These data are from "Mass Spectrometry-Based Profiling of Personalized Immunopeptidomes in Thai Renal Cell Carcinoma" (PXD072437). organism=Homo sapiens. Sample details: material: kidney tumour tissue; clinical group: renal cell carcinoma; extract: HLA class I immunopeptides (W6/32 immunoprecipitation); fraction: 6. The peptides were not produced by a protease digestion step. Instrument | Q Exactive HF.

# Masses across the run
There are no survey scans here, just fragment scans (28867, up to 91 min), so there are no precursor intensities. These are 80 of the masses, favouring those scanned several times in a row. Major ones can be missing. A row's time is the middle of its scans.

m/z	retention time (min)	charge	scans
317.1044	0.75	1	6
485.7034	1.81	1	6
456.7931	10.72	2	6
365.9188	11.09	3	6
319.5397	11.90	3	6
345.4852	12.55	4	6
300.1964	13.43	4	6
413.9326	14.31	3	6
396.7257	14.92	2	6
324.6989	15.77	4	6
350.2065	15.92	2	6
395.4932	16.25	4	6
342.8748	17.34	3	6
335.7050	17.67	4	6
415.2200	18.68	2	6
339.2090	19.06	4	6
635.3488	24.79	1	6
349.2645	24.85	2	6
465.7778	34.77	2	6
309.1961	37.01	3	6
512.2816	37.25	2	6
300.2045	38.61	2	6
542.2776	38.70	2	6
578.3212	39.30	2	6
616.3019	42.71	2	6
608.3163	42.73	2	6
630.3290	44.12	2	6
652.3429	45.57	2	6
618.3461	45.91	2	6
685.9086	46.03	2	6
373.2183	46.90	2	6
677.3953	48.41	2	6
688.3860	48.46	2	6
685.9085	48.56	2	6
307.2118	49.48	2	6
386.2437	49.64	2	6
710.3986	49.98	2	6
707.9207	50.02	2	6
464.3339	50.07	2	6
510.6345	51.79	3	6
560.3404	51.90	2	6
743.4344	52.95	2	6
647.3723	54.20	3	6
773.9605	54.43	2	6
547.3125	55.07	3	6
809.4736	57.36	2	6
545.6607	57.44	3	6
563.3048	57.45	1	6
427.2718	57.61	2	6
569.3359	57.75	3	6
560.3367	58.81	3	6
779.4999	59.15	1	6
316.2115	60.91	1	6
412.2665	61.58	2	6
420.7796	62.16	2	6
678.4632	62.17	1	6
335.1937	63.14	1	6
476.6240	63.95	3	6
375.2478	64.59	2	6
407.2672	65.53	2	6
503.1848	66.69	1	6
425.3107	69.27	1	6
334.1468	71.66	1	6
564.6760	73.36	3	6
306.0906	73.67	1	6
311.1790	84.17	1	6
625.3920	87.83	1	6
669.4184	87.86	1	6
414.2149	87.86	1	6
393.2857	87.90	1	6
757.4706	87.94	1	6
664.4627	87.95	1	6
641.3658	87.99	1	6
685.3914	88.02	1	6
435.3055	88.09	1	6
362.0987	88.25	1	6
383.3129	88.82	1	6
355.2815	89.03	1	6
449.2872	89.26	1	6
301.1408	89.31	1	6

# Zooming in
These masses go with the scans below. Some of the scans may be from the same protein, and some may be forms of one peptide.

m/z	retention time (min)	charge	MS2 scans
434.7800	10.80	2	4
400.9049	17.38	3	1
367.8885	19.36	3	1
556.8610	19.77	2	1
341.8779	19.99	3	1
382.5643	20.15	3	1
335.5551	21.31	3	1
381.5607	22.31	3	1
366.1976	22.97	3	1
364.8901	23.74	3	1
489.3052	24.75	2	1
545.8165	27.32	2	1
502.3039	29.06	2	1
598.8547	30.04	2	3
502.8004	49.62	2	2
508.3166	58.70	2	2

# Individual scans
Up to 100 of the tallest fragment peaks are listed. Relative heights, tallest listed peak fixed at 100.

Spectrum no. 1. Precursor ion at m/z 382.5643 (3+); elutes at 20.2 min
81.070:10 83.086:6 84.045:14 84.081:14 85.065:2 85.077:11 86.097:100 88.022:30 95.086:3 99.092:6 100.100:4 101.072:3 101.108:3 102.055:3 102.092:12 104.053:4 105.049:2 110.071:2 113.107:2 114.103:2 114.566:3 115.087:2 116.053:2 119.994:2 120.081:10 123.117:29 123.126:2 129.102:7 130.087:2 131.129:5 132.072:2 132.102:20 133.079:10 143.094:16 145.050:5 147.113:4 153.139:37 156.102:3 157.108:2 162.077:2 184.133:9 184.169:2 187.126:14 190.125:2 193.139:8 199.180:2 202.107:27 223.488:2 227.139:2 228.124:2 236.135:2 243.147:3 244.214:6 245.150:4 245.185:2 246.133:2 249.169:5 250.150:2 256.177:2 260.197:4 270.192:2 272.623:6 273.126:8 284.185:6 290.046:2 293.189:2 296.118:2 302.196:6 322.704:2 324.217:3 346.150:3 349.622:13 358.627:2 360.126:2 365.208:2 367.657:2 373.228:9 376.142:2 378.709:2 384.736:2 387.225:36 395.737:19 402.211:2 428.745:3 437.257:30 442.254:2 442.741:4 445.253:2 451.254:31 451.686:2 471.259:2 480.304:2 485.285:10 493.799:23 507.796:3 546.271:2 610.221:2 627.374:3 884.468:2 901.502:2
Leading candidate: RLARFEQLI
Probability correct: 95%
Fragment annotation:
| m/z | ion |
|---|---|
| 84.05 | Imm-E-H2O |
| 86.10 | Imm-L/I |
| 101.07 | Imm-Q |
| 102.06 | Imm-E |
| 120.08 | Imm-F |
| 132.10 | y_1 |
| 245.19 | y_2 |
| 249.17 | b_4++ |
| 270.19 | b_2 |
| 322.70 | b_5++ |
| 378.71 | b_6-NH3++ |
| 387.23 | b_6++ |
| 442.25 | b_7-H2O++ |
| 442.74 | b_7-NH3++ |
| 451.25 | b_7++ |
| 480.30 | b_4-NH3 |
| 507.80 | b_8++ |
| 627.37 | b_5-NH3 |
| 884.47 | b_7-NH3 |
| 901.50 | b_7 |

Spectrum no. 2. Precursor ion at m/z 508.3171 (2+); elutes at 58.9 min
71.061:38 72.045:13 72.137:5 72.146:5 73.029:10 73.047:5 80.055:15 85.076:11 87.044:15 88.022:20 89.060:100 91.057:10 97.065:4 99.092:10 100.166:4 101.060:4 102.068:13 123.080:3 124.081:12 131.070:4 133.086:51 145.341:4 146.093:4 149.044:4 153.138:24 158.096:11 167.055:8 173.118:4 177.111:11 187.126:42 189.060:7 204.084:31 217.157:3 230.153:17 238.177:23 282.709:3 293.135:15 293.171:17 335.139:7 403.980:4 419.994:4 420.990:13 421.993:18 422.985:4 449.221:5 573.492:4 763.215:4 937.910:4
Leading candidate: none found

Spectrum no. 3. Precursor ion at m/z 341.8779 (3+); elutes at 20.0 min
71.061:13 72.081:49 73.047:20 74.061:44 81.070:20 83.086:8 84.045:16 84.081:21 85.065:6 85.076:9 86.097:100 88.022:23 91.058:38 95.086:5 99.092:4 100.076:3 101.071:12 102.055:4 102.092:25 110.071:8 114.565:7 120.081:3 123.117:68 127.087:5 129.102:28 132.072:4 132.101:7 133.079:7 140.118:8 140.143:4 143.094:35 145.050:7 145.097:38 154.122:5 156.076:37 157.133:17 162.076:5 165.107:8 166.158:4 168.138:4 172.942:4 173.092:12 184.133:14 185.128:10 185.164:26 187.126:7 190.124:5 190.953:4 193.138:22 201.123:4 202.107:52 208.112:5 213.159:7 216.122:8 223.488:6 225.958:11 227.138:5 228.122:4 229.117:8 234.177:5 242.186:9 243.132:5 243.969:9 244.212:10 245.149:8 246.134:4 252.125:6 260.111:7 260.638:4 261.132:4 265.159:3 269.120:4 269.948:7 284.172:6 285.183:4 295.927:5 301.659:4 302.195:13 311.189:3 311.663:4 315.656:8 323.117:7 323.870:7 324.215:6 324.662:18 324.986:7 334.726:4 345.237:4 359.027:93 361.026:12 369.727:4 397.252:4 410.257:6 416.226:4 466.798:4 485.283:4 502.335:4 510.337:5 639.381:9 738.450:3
Leading candidate: TALVELLKH
Probability correct: 99%
Fragment annotation:
| m/z | ion |
|---|---|
| 72.08 | Imm-V |
| 74.06 | a_1 |
| 84.05 | Imm-E-H2O |
| 84.08 | Imm-K-NH3 |
| 86.10 | Imm-L/I |
| 102.06 | Imm-E |
| 110.07 | Imm-H |
| 145.10 | a_2 |
| 156.08 | y_1 |
| 173.09 | b_2 |
| 284.17 | y_2 |
| 311.19 | y_5-H2O++ |
| 369.73 | y_6++ |
| 397.25 | y_3 |
| 510.34 | y_4 |
| 639.38 | y_5 |
| 738.45 | y_6 |

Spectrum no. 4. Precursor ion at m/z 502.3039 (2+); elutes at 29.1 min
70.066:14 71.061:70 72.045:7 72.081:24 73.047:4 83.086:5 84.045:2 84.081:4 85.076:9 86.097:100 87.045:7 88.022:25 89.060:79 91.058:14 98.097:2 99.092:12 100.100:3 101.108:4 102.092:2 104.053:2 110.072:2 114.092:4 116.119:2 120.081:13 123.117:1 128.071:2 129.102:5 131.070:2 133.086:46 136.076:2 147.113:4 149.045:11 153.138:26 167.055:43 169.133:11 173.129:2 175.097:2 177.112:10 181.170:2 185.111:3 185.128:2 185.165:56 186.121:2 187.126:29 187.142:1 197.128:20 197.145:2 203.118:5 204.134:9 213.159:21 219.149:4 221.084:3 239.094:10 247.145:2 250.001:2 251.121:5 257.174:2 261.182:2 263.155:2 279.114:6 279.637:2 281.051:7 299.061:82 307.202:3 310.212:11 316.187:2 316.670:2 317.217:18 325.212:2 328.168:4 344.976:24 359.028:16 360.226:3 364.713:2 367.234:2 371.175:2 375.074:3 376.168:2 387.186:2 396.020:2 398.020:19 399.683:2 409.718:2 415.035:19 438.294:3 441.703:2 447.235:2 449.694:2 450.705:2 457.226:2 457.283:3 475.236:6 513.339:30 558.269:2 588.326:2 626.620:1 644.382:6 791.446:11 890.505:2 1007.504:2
Leading candidate: IVFMPVIGK
Probability correct: 99%
Fragment annotation:
| m/z | ion |
|---|---|
| 70.07 | Imm-P |
| 72.08 | Imm-V |
| 84.08 | Imm-K-NH3 |
| 86.10 | Imm-L/I |
| 101.11 | Imm-K |
| 104.05 | Imm-M |
| 120.08 | Imm-F |
| 129.10 | y_1-H2O |
| 147.11 | y_1 |
| 185.17 | a_2 |
| 186.12 | y_2-H2O |
| 204.13 | y_2 |
| 213.16 | b_2 |
| 257.17 | y_5++ |
| 310.21 | internal-PVI |
| 317.22 | y_3 |
| 328.17 | internal-MPV |
| 360.23 | b_3 |
| 367.23 | internal-PVIG |
| 376.17 | internal-FMP |
| 475.24 | internal-VFMP |
| 513.34 | y_5 |
| 588.33 | b_5 |
| 644.38 | y_6 |
| 791.45 | y_7 |
| 890.51 | y_8 |

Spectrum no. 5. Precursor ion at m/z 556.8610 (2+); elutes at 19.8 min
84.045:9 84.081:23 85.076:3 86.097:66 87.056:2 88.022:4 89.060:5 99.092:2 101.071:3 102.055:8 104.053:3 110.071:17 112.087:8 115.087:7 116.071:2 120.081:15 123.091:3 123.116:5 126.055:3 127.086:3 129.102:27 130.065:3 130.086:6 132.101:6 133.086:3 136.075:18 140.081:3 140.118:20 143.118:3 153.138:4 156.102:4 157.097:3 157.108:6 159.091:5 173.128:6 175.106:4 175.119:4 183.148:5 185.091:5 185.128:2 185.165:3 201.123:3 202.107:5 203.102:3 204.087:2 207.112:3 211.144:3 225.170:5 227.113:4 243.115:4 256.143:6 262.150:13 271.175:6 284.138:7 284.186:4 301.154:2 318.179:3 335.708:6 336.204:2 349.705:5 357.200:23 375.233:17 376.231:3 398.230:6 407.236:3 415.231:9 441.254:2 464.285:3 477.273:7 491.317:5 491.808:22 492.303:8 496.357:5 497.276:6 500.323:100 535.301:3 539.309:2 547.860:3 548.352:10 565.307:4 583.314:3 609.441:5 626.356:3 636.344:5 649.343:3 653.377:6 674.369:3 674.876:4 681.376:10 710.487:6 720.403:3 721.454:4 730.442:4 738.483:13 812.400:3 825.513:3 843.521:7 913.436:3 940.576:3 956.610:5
Leading candidate: unknown

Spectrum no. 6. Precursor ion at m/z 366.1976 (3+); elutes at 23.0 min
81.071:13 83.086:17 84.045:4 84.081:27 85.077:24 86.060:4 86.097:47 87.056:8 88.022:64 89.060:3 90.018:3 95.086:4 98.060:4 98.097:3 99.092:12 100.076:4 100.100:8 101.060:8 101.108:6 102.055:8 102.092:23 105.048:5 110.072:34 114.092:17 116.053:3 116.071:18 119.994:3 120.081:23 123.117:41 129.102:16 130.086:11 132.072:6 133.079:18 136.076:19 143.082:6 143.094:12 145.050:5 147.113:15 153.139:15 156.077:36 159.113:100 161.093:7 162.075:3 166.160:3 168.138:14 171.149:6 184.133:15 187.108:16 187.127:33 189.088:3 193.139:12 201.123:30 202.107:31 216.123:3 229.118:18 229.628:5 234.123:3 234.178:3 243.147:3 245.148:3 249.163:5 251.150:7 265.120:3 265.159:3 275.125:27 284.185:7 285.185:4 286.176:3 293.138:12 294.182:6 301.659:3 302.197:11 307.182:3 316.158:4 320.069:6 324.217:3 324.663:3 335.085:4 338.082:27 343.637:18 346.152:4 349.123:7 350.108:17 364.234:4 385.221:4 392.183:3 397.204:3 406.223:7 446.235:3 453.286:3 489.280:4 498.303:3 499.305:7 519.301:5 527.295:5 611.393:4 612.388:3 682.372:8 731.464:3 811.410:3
Leading candidate: SVVEYLLHH
Probability correct: 99%
Fragment annotation:
| m/z | ion |
|---|---|
| 84.05 | Imm-E-H2O |
| 86.10 | Imm-L/I |
| 102.06 | Imm-E |
| 110.07 | Imm-H |
| 136.08 | Imm-Y |
| 156.08 | y_1 |
| 159.11 | a_2 |
| 187.11 | b_2 |
| 275.13 | y_2-H2O |
| 286.18 | b_3 |
| 293.14 | y_2 |
| 364.23 | internal-LLH |
| 392.18 | internal-VEY |
| 397.20 | b_4-H2O |
| 406.22 | y_3 |
| 519.30 | y_4 |
| 527.30 | internal-YLLH |
| 682.37 | y_5 |
| 811.41 | y_6 |

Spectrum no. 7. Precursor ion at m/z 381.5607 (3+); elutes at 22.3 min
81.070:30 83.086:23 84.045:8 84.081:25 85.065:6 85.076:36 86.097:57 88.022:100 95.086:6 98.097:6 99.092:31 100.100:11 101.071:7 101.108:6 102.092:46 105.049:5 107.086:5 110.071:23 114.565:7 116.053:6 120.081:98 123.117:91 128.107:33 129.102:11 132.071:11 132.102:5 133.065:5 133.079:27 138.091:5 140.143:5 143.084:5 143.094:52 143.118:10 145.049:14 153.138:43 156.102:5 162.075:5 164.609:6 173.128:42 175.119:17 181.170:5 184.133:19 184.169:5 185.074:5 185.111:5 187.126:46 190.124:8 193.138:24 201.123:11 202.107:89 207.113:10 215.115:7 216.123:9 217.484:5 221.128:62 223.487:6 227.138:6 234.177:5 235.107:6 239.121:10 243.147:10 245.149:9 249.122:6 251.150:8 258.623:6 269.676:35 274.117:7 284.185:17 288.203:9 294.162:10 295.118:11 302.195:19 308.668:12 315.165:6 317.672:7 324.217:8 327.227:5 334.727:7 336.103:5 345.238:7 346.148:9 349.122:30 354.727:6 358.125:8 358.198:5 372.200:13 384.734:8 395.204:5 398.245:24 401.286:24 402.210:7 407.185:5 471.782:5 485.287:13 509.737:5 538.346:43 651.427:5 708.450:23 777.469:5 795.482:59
Leading candidate: VTFSGIHLLR
Probability correct: 99%
Fragment annotation:
| m/z | ion |
|---|---|
| 86.10 | Imm-L/I |
| 110.07 | Imm-H |
| 120.08 | Imm-F |
| 173.13 | a_2 |
| 175.12 | y_1 |
| 201.12 | b_2 |
| 269.68 | y_4++ |
| 288.20 | y_2 |
| 354.73 | y_6++ |
| 395.20 | internal-SGIH |
| 398.25 | y_7++ |
| 401.29 | y_3 |
| 471.78 | y_8++ |
| 538.35 | y_4 |
| 651.43 | y_5 |
| 708.45 | y_6 |
| 777.47 | y_7-H2O |
| 795.48 | y_7 |

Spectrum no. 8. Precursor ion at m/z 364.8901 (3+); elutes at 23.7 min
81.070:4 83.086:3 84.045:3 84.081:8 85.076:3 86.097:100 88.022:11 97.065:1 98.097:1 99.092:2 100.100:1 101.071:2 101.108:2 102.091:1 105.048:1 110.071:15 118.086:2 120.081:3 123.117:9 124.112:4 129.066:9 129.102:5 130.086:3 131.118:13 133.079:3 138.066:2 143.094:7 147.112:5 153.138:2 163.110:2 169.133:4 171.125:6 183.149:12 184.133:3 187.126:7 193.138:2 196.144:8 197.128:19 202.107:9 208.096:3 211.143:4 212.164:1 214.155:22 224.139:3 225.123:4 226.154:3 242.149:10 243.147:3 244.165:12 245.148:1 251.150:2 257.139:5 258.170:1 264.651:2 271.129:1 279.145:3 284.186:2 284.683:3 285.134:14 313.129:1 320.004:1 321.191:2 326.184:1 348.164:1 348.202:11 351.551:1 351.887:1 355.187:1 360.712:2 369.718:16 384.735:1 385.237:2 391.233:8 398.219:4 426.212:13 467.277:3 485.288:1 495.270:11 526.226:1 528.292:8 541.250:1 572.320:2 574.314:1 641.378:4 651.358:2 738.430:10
Leading candidate: LQIPIHFPK
Probability correct: 99%
Fragment annotation:
| m/z | ion |
|---|---|
| 84.05 | Imm-Q-NH3 |
| 84.08 | Imm-K-NH3 |
| 86.10 | Imm-L/I |
| 101.07 | Imm-Q |
| 101.11 | Imm-K |
| 110.07 | Imm-H |
| 120.08 | Imm-F |
| 129.10 | y_1-H2O |
| 130.09 | y_1-NH3 |
| 147.11 | y_1 |
| 183.15 | internal-IP-CO |
| 211.14 | internal-IP |
| 214.16 | a_2 |
| 224.14 | b_2-H2O |
| 225.12 | b_2-NH3 |
| 226.15 | y_2-H2O |
| 242.15 | b_2 |
| 244.17 | y_2 |
| 251.15 | internal-IH |
| 257.14 | internal-HF-CO |
| 264.65 | y_4++ |
| 285.13 | internal-HF |
| 321.19 | y_5++ |
| 348.20 | internal-PIH |
| 369.72 | y_6++ |
| 391.23 | y_3 |
| 398.22 | internal-IHF |
| 495.27 | internal-PIHF |
| 528.29 | y_4 |
| 641.38 | y_5 |
| 738.43 | y_6 |

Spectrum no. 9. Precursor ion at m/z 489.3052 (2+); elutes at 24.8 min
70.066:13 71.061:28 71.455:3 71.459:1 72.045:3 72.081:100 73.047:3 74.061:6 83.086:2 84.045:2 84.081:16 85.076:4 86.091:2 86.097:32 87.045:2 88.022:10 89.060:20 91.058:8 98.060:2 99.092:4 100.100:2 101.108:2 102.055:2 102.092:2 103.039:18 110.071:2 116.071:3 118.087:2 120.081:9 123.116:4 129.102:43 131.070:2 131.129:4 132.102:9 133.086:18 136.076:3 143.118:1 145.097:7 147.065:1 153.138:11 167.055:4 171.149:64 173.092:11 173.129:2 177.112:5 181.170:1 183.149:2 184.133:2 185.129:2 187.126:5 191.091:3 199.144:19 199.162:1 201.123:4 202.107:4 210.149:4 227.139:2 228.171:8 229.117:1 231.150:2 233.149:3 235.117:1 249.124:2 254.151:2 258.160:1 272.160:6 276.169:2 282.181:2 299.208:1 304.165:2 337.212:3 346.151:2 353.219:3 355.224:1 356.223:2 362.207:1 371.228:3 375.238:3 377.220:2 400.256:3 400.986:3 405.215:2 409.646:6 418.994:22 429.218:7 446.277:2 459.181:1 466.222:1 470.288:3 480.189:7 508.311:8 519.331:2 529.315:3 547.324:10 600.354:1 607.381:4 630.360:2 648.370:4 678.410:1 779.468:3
Leading candidate: VVTAVKFTI
Probability correct: 99%
Fragment annotation:
| m/z | ion |
|---|---|
| 72.08 | Imm-V |
| 74.06 | Imm-T |
| 84.08 | Imm-K-NH3 |
| 86.10 | Imm-L/I |
| 101.11 | Imm-K |
| 120.08 | Imm-F |
| 132.10 | y_1 |
| 171.15 | a_2 |
| 199.14 | b_2 |
| 233.15 | y_2 |
| 254.15 | internal-VTA-H2O |
| 272.16 | internal-VTA |
| 282.18 | b_3-H2O |
| 299.21 | internal-AVK |
| 353.22 | b_4-H2O |
| 362.21 | y_3-H2O |
| 371.23 | b_4 |
| 375.24 | internal-VKF |
| 377.22 | internal-KFT |
| 400.26 | internal-TAVK |
| 446.28 | internal-AVKF |
| 508.31 | y_4 |
| 607.38 | y_5 |
| 779.47 | y_7 |

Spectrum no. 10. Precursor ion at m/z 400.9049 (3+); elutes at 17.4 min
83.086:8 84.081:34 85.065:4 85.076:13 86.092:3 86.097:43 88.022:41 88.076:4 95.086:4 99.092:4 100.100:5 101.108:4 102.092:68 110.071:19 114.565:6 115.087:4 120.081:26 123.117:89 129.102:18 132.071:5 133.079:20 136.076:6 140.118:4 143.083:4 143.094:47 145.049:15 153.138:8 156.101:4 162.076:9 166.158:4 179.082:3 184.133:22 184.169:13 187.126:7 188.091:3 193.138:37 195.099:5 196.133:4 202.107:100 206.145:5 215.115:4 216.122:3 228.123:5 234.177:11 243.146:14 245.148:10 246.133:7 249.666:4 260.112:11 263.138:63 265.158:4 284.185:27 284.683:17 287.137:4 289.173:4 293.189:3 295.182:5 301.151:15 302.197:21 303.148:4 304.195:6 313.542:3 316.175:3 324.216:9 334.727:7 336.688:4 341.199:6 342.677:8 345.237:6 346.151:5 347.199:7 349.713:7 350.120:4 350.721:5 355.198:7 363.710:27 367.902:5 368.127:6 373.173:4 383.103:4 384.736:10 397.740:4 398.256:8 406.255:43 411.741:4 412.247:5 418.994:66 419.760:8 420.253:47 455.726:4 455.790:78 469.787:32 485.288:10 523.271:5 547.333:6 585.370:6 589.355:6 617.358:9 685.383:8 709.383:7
Leading candidate: YRLRHLVPF
Probability correct: 95%
Fragment annotation:
| m/z | ion |
|---|---|
| 86.10 | Imm-L/I |
| 110.07 | Imm-H |
| 120.08 | Imm-F |
| 136.08 | Imm-Y |
| 263.14 | y_2 |
| 295.18 | b_4++ |
| 303.15 | b_2-NH3 |
| 355.20 | b_5-NH3++ |
| 363.71 | b_5++ |
| 411.74 | b_6-NH3++ |
| 420.25 | b_6++ |
| 469.79 | b_7++ |
| 589.36 | b_4 |
| 709.38 | b_5-NH3 |

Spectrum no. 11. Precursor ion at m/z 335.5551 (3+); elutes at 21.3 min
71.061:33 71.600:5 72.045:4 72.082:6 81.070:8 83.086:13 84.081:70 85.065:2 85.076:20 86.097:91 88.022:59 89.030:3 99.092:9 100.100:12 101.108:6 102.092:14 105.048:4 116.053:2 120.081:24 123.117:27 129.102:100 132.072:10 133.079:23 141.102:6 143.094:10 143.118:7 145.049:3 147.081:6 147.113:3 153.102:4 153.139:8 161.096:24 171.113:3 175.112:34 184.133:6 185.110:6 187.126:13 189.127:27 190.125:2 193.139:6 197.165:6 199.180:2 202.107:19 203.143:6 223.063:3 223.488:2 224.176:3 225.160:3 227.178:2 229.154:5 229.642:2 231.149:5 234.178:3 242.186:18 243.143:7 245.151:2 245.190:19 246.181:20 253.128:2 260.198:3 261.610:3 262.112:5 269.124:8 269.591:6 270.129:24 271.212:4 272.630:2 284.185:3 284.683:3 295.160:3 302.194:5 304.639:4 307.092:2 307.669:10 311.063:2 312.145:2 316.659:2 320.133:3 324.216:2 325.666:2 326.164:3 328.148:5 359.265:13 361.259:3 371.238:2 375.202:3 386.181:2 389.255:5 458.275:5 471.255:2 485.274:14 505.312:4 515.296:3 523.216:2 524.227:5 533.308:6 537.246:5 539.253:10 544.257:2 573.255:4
Leading candidate: KIFSGLLKV
Probability correct: 99%
Fragment annotation:
| m/z | ion |
|---|---|
| 72.08 | Imm-V |
| 84.08 | Imm-K-NH3 |
| 86.10 | Imm-L/I |
| 101.11 | a_1 |
| 120.08 | Imm-F |
| 224.18 | b_2-H2O |
| 225.16 | b_2-NH3 |
| 229.15 | y_2-NH3 |
| 229.64 | b_4-H2O++ |
| 242.19 | b_2 |
| 246.18 | y_2 |
| 359.27 | y_3 |
| 361.26 | a_3 |
| 389.26 | b_3 |
| 458.28 | b_4-H2O |
| 505.31 | a_5 |
| 515.30 | b_5-H2O |
| 533.31 | b_5 |

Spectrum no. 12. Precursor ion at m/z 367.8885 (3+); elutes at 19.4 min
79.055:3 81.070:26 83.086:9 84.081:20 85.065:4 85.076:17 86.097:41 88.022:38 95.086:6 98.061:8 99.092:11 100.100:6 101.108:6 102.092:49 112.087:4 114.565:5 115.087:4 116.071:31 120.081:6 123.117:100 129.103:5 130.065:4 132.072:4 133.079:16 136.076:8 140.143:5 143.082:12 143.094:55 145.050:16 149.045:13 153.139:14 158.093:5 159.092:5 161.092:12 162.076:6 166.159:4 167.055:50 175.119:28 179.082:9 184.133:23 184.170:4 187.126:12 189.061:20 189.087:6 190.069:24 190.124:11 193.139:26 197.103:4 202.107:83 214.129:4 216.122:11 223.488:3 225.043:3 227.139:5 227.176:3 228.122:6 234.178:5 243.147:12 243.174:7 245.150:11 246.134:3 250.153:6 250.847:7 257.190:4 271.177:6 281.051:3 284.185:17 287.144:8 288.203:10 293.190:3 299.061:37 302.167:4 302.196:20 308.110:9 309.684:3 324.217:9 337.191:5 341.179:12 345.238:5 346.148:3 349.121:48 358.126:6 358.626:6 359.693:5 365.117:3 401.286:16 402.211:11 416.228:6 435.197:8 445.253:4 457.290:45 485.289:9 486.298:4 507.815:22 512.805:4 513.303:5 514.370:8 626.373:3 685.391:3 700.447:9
Leading candidate: STGRWLLLR
Probability correct: 99%
Fragment annotation:
| m/z | ion |
|---|---|
| 86.10 | Imm-L/I |
| 112.09 | Imm-R-NH3 |
| 158.09 | y_1-NH3 |
| 159.09 | Imm-W |
| 161.09 | a_2 |
| 175.12 | y_1 |
| 189.09 | b_2 |
| 271.18 | y_2-NH3 |
| 288.20 | y_2 |
| 401.29 | y_3 |
| 402.21 | b_4 |
| 457.29 | y_7++ |
| 507.82 | y_8++ |
| 514.37 | y_4 |
| 700.45 | y_5 |

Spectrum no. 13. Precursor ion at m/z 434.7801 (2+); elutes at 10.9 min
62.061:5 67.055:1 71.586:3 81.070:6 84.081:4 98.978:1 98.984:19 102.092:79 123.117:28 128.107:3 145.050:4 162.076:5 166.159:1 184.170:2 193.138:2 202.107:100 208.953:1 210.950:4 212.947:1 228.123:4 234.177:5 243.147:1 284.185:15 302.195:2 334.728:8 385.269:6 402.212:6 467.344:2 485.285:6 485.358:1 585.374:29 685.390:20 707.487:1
Leading candidate: unassigned

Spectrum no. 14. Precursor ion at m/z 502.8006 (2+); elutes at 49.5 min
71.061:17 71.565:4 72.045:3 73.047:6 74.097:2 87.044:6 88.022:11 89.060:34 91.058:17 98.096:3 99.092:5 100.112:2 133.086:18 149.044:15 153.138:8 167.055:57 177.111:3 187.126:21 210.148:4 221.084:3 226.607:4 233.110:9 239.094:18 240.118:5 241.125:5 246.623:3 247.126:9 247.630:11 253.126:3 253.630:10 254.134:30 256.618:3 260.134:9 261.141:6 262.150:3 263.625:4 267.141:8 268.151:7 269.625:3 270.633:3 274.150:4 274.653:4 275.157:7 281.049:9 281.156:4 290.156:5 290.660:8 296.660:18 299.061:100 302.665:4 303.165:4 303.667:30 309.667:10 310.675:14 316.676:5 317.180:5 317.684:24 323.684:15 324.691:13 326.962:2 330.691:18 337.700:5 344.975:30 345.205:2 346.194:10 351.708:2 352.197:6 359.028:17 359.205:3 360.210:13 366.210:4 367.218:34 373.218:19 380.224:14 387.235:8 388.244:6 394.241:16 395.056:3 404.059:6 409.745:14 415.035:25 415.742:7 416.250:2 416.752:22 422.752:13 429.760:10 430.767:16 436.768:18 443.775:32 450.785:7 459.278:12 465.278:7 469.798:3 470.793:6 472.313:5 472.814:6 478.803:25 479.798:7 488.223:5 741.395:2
Leading candidate: not identified

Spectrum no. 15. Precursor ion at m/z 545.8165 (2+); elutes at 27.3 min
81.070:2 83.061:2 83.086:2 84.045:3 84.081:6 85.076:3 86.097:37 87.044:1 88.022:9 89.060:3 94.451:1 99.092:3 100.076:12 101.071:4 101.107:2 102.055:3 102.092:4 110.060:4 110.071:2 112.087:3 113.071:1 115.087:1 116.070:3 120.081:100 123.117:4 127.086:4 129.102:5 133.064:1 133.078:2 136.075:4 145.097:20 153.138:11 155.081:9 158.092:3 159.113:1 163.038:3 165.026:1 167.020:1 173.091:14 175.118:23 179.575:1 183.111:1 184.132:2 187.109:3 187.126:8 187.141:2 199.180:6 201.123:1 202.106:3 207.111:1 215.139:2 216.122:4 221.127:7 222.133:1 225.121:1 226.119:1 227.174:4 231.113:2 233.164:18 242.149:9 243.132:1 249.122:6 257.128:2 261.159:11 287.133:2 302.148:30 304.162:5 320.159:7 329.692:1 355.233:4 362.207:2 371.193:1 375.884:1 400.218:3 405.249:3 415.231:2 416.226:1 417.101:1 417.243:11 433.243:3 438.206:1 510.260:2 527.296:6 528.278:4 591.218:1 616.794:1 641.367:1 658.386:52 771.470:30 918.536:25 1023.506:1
Leading candidate: ATFLIQLER
Probability correct: 99%
Fragment annotation:
| m/z | ion |
|---|---|
| 84.05 | Imm-E-H2O |
| 86.10 | Imm-L/I |
| 101.07 | Imm-Q |
| 102.06 | Imm-E |
| 112.09 | Imm-R-NH3 |
| 120.08 | Imm-F |
| 145.10 | a_2 |
| 155.08 | b_2-H2O |
| 158.09 | y_1-NH3 |
| 173.09 | b_2 |
| 175.12 | y_1 |
| 199.18 | internal-LI-CO |
| 215.14 | internal-LE-CO |
| 221.13 | internal-TF-CO |
| 222.13 | internal-TF-CO isotope |
| 225.12 | internal-LE-H2O |
| 227.17 | internal-LI |
| 231.11 | internal-TF-H2O |
| 233.16 | internal-FL-CO |
| 242.15 | internal-IQ |
| 243.13 | internal-LE |
| 249.12 | internal-TF |
| 261.16 | internal-FL |
| 287.13 | y_2-NH3 |
| 302.15 | b_3-H2O |
| 304.16 | y_2 |
| 320.16 | b_3 |
| 329.69 | y_5++ |
| 355.23 | internal-LIQ |
| 362.21 | internal-TFL |
| 371.19 | internal-QLE |
| 400.22 | y_3-NH3 |
| 405.25 | a_4 |
| 415.23 | b_4-H2O |
| 417.24 | y_3 |
| 433.24 | b_4 |
| 527.30 | y_4-H2O |
| 528.28 | y_4-NH3 |
| 658.39 | y_5 |
| 771.47 | y_6 |
| 918.54 | y_7 |

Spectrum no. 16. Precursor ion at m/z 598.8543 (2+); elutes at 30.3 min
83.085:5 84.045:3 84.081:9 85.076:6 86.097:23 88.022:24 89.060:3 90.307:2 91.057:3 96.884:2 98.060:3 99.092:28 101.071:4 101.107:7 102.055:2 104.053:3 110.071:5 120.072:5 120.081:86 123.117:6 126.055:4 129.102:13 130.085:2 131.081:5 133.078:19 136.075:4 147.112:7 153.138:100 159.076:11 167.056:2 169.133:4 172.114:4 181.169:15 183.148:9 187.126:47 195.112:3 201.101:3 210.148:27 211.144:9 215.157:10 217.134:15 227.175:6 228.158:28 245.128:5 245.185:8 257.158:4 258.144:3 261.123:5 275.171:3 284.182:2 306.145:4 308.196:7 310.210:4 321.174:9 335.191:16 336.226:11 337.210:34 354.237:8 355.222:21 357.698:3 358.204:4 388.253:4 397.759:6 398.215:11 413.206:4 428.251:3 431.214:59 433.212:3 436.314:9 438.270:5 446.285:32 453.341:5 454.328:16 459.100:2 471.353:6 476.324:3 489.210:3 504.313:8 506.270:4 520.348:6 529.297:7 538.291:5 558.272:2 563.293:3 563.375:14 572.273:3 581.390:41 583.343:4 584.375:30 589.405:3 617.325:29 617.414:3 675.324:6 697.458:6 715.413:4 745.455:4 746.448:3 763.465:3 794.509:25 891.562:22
Leading candidate: SAFPPLPVLQK
Probability correct: 99%
Fragment annotation:
| m/z | ion |
|---|---|
| 84.05 | Imm-Q-NH3 |
| 84.08 | Imm-K-NH3 |
| 86.10 | Imm-L/I |
| 101.07 | Imm-Q |
| 101.11 | Imm-K |
| 120.08 | Imm-F |
| 129.10 | y_1-H2O |
| 130.09 | y_1-NH3 |
| 131.08 | a_2 |
| 147.11 | y_1 |
| 159.08 | b_2 |
| 257.16 | y_2-H2O |
| 258.14 | y_2-NH3 |
| 275.17 | y_2 |
| 306.15 | b_3 |
| 308.20 | internal-PPL |
| 310.21 | internal-LPV |
| 388.25 | y_3 |
| 397.76 | y_7++ |
| 438.27 | internal-PVLQ |
| 446.29 | y_8++ |
| 504.31 | internal-PPLPV |
| 520.35 | internal-PLPVL |
| 584.38 | y_5 |
| 697.46 | y_6 |
| 794.51 | y_7 |
| 891.56 | y_8 |

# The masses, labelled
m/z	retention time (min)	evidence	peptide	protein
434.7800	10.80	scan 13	unknown	-
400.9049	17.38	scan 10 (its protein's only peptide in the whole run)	YRLRHLVPF	UNC93B1 (rests on one peptide)
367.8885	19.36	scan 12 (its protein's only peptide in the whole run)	STGRWLLLR	NAGPA (rests on one peptide)
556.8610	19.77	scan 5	unknown	-
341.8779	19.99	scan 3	TALVELLKH	ALB of Bos taurus, a contaminant
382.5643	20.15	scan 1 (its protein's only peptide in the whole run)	RLARFEQLI	XAB2 (rests on one peptide)
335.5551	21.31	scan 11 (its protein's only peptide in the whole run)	KIFSGLLKV	STAB1 (rests on one peptide)
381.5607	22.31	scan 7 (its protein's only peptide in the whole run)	VTFSGIHLLR	GTPBP8 (rests on one peptide)
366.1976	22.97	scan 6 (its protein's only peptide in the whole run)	SVVEYLLHH	TNKS (rests on one peptide)
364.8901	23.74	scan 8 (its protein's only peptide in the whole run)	LQIPIHFPK	GSTK1 (rests on one peptide)
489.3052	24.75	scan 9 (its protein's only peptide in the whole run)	VVTAVKFTI	CAND1 (rests on one peptide)
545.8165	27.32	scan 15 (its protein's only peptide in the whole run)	ATFLIQLER	ABCC1 (rests on one peptide)
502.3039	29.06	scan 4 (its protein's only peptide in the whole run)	IVFMPVIGK	TFIP11 (rests on one peptide)
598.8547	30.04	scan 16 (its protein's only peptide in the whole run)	SAFPPLPVLQK	MYO15B (rests on one peptide)
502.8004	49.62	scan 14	unknown	-
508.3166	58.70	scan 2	unknown	-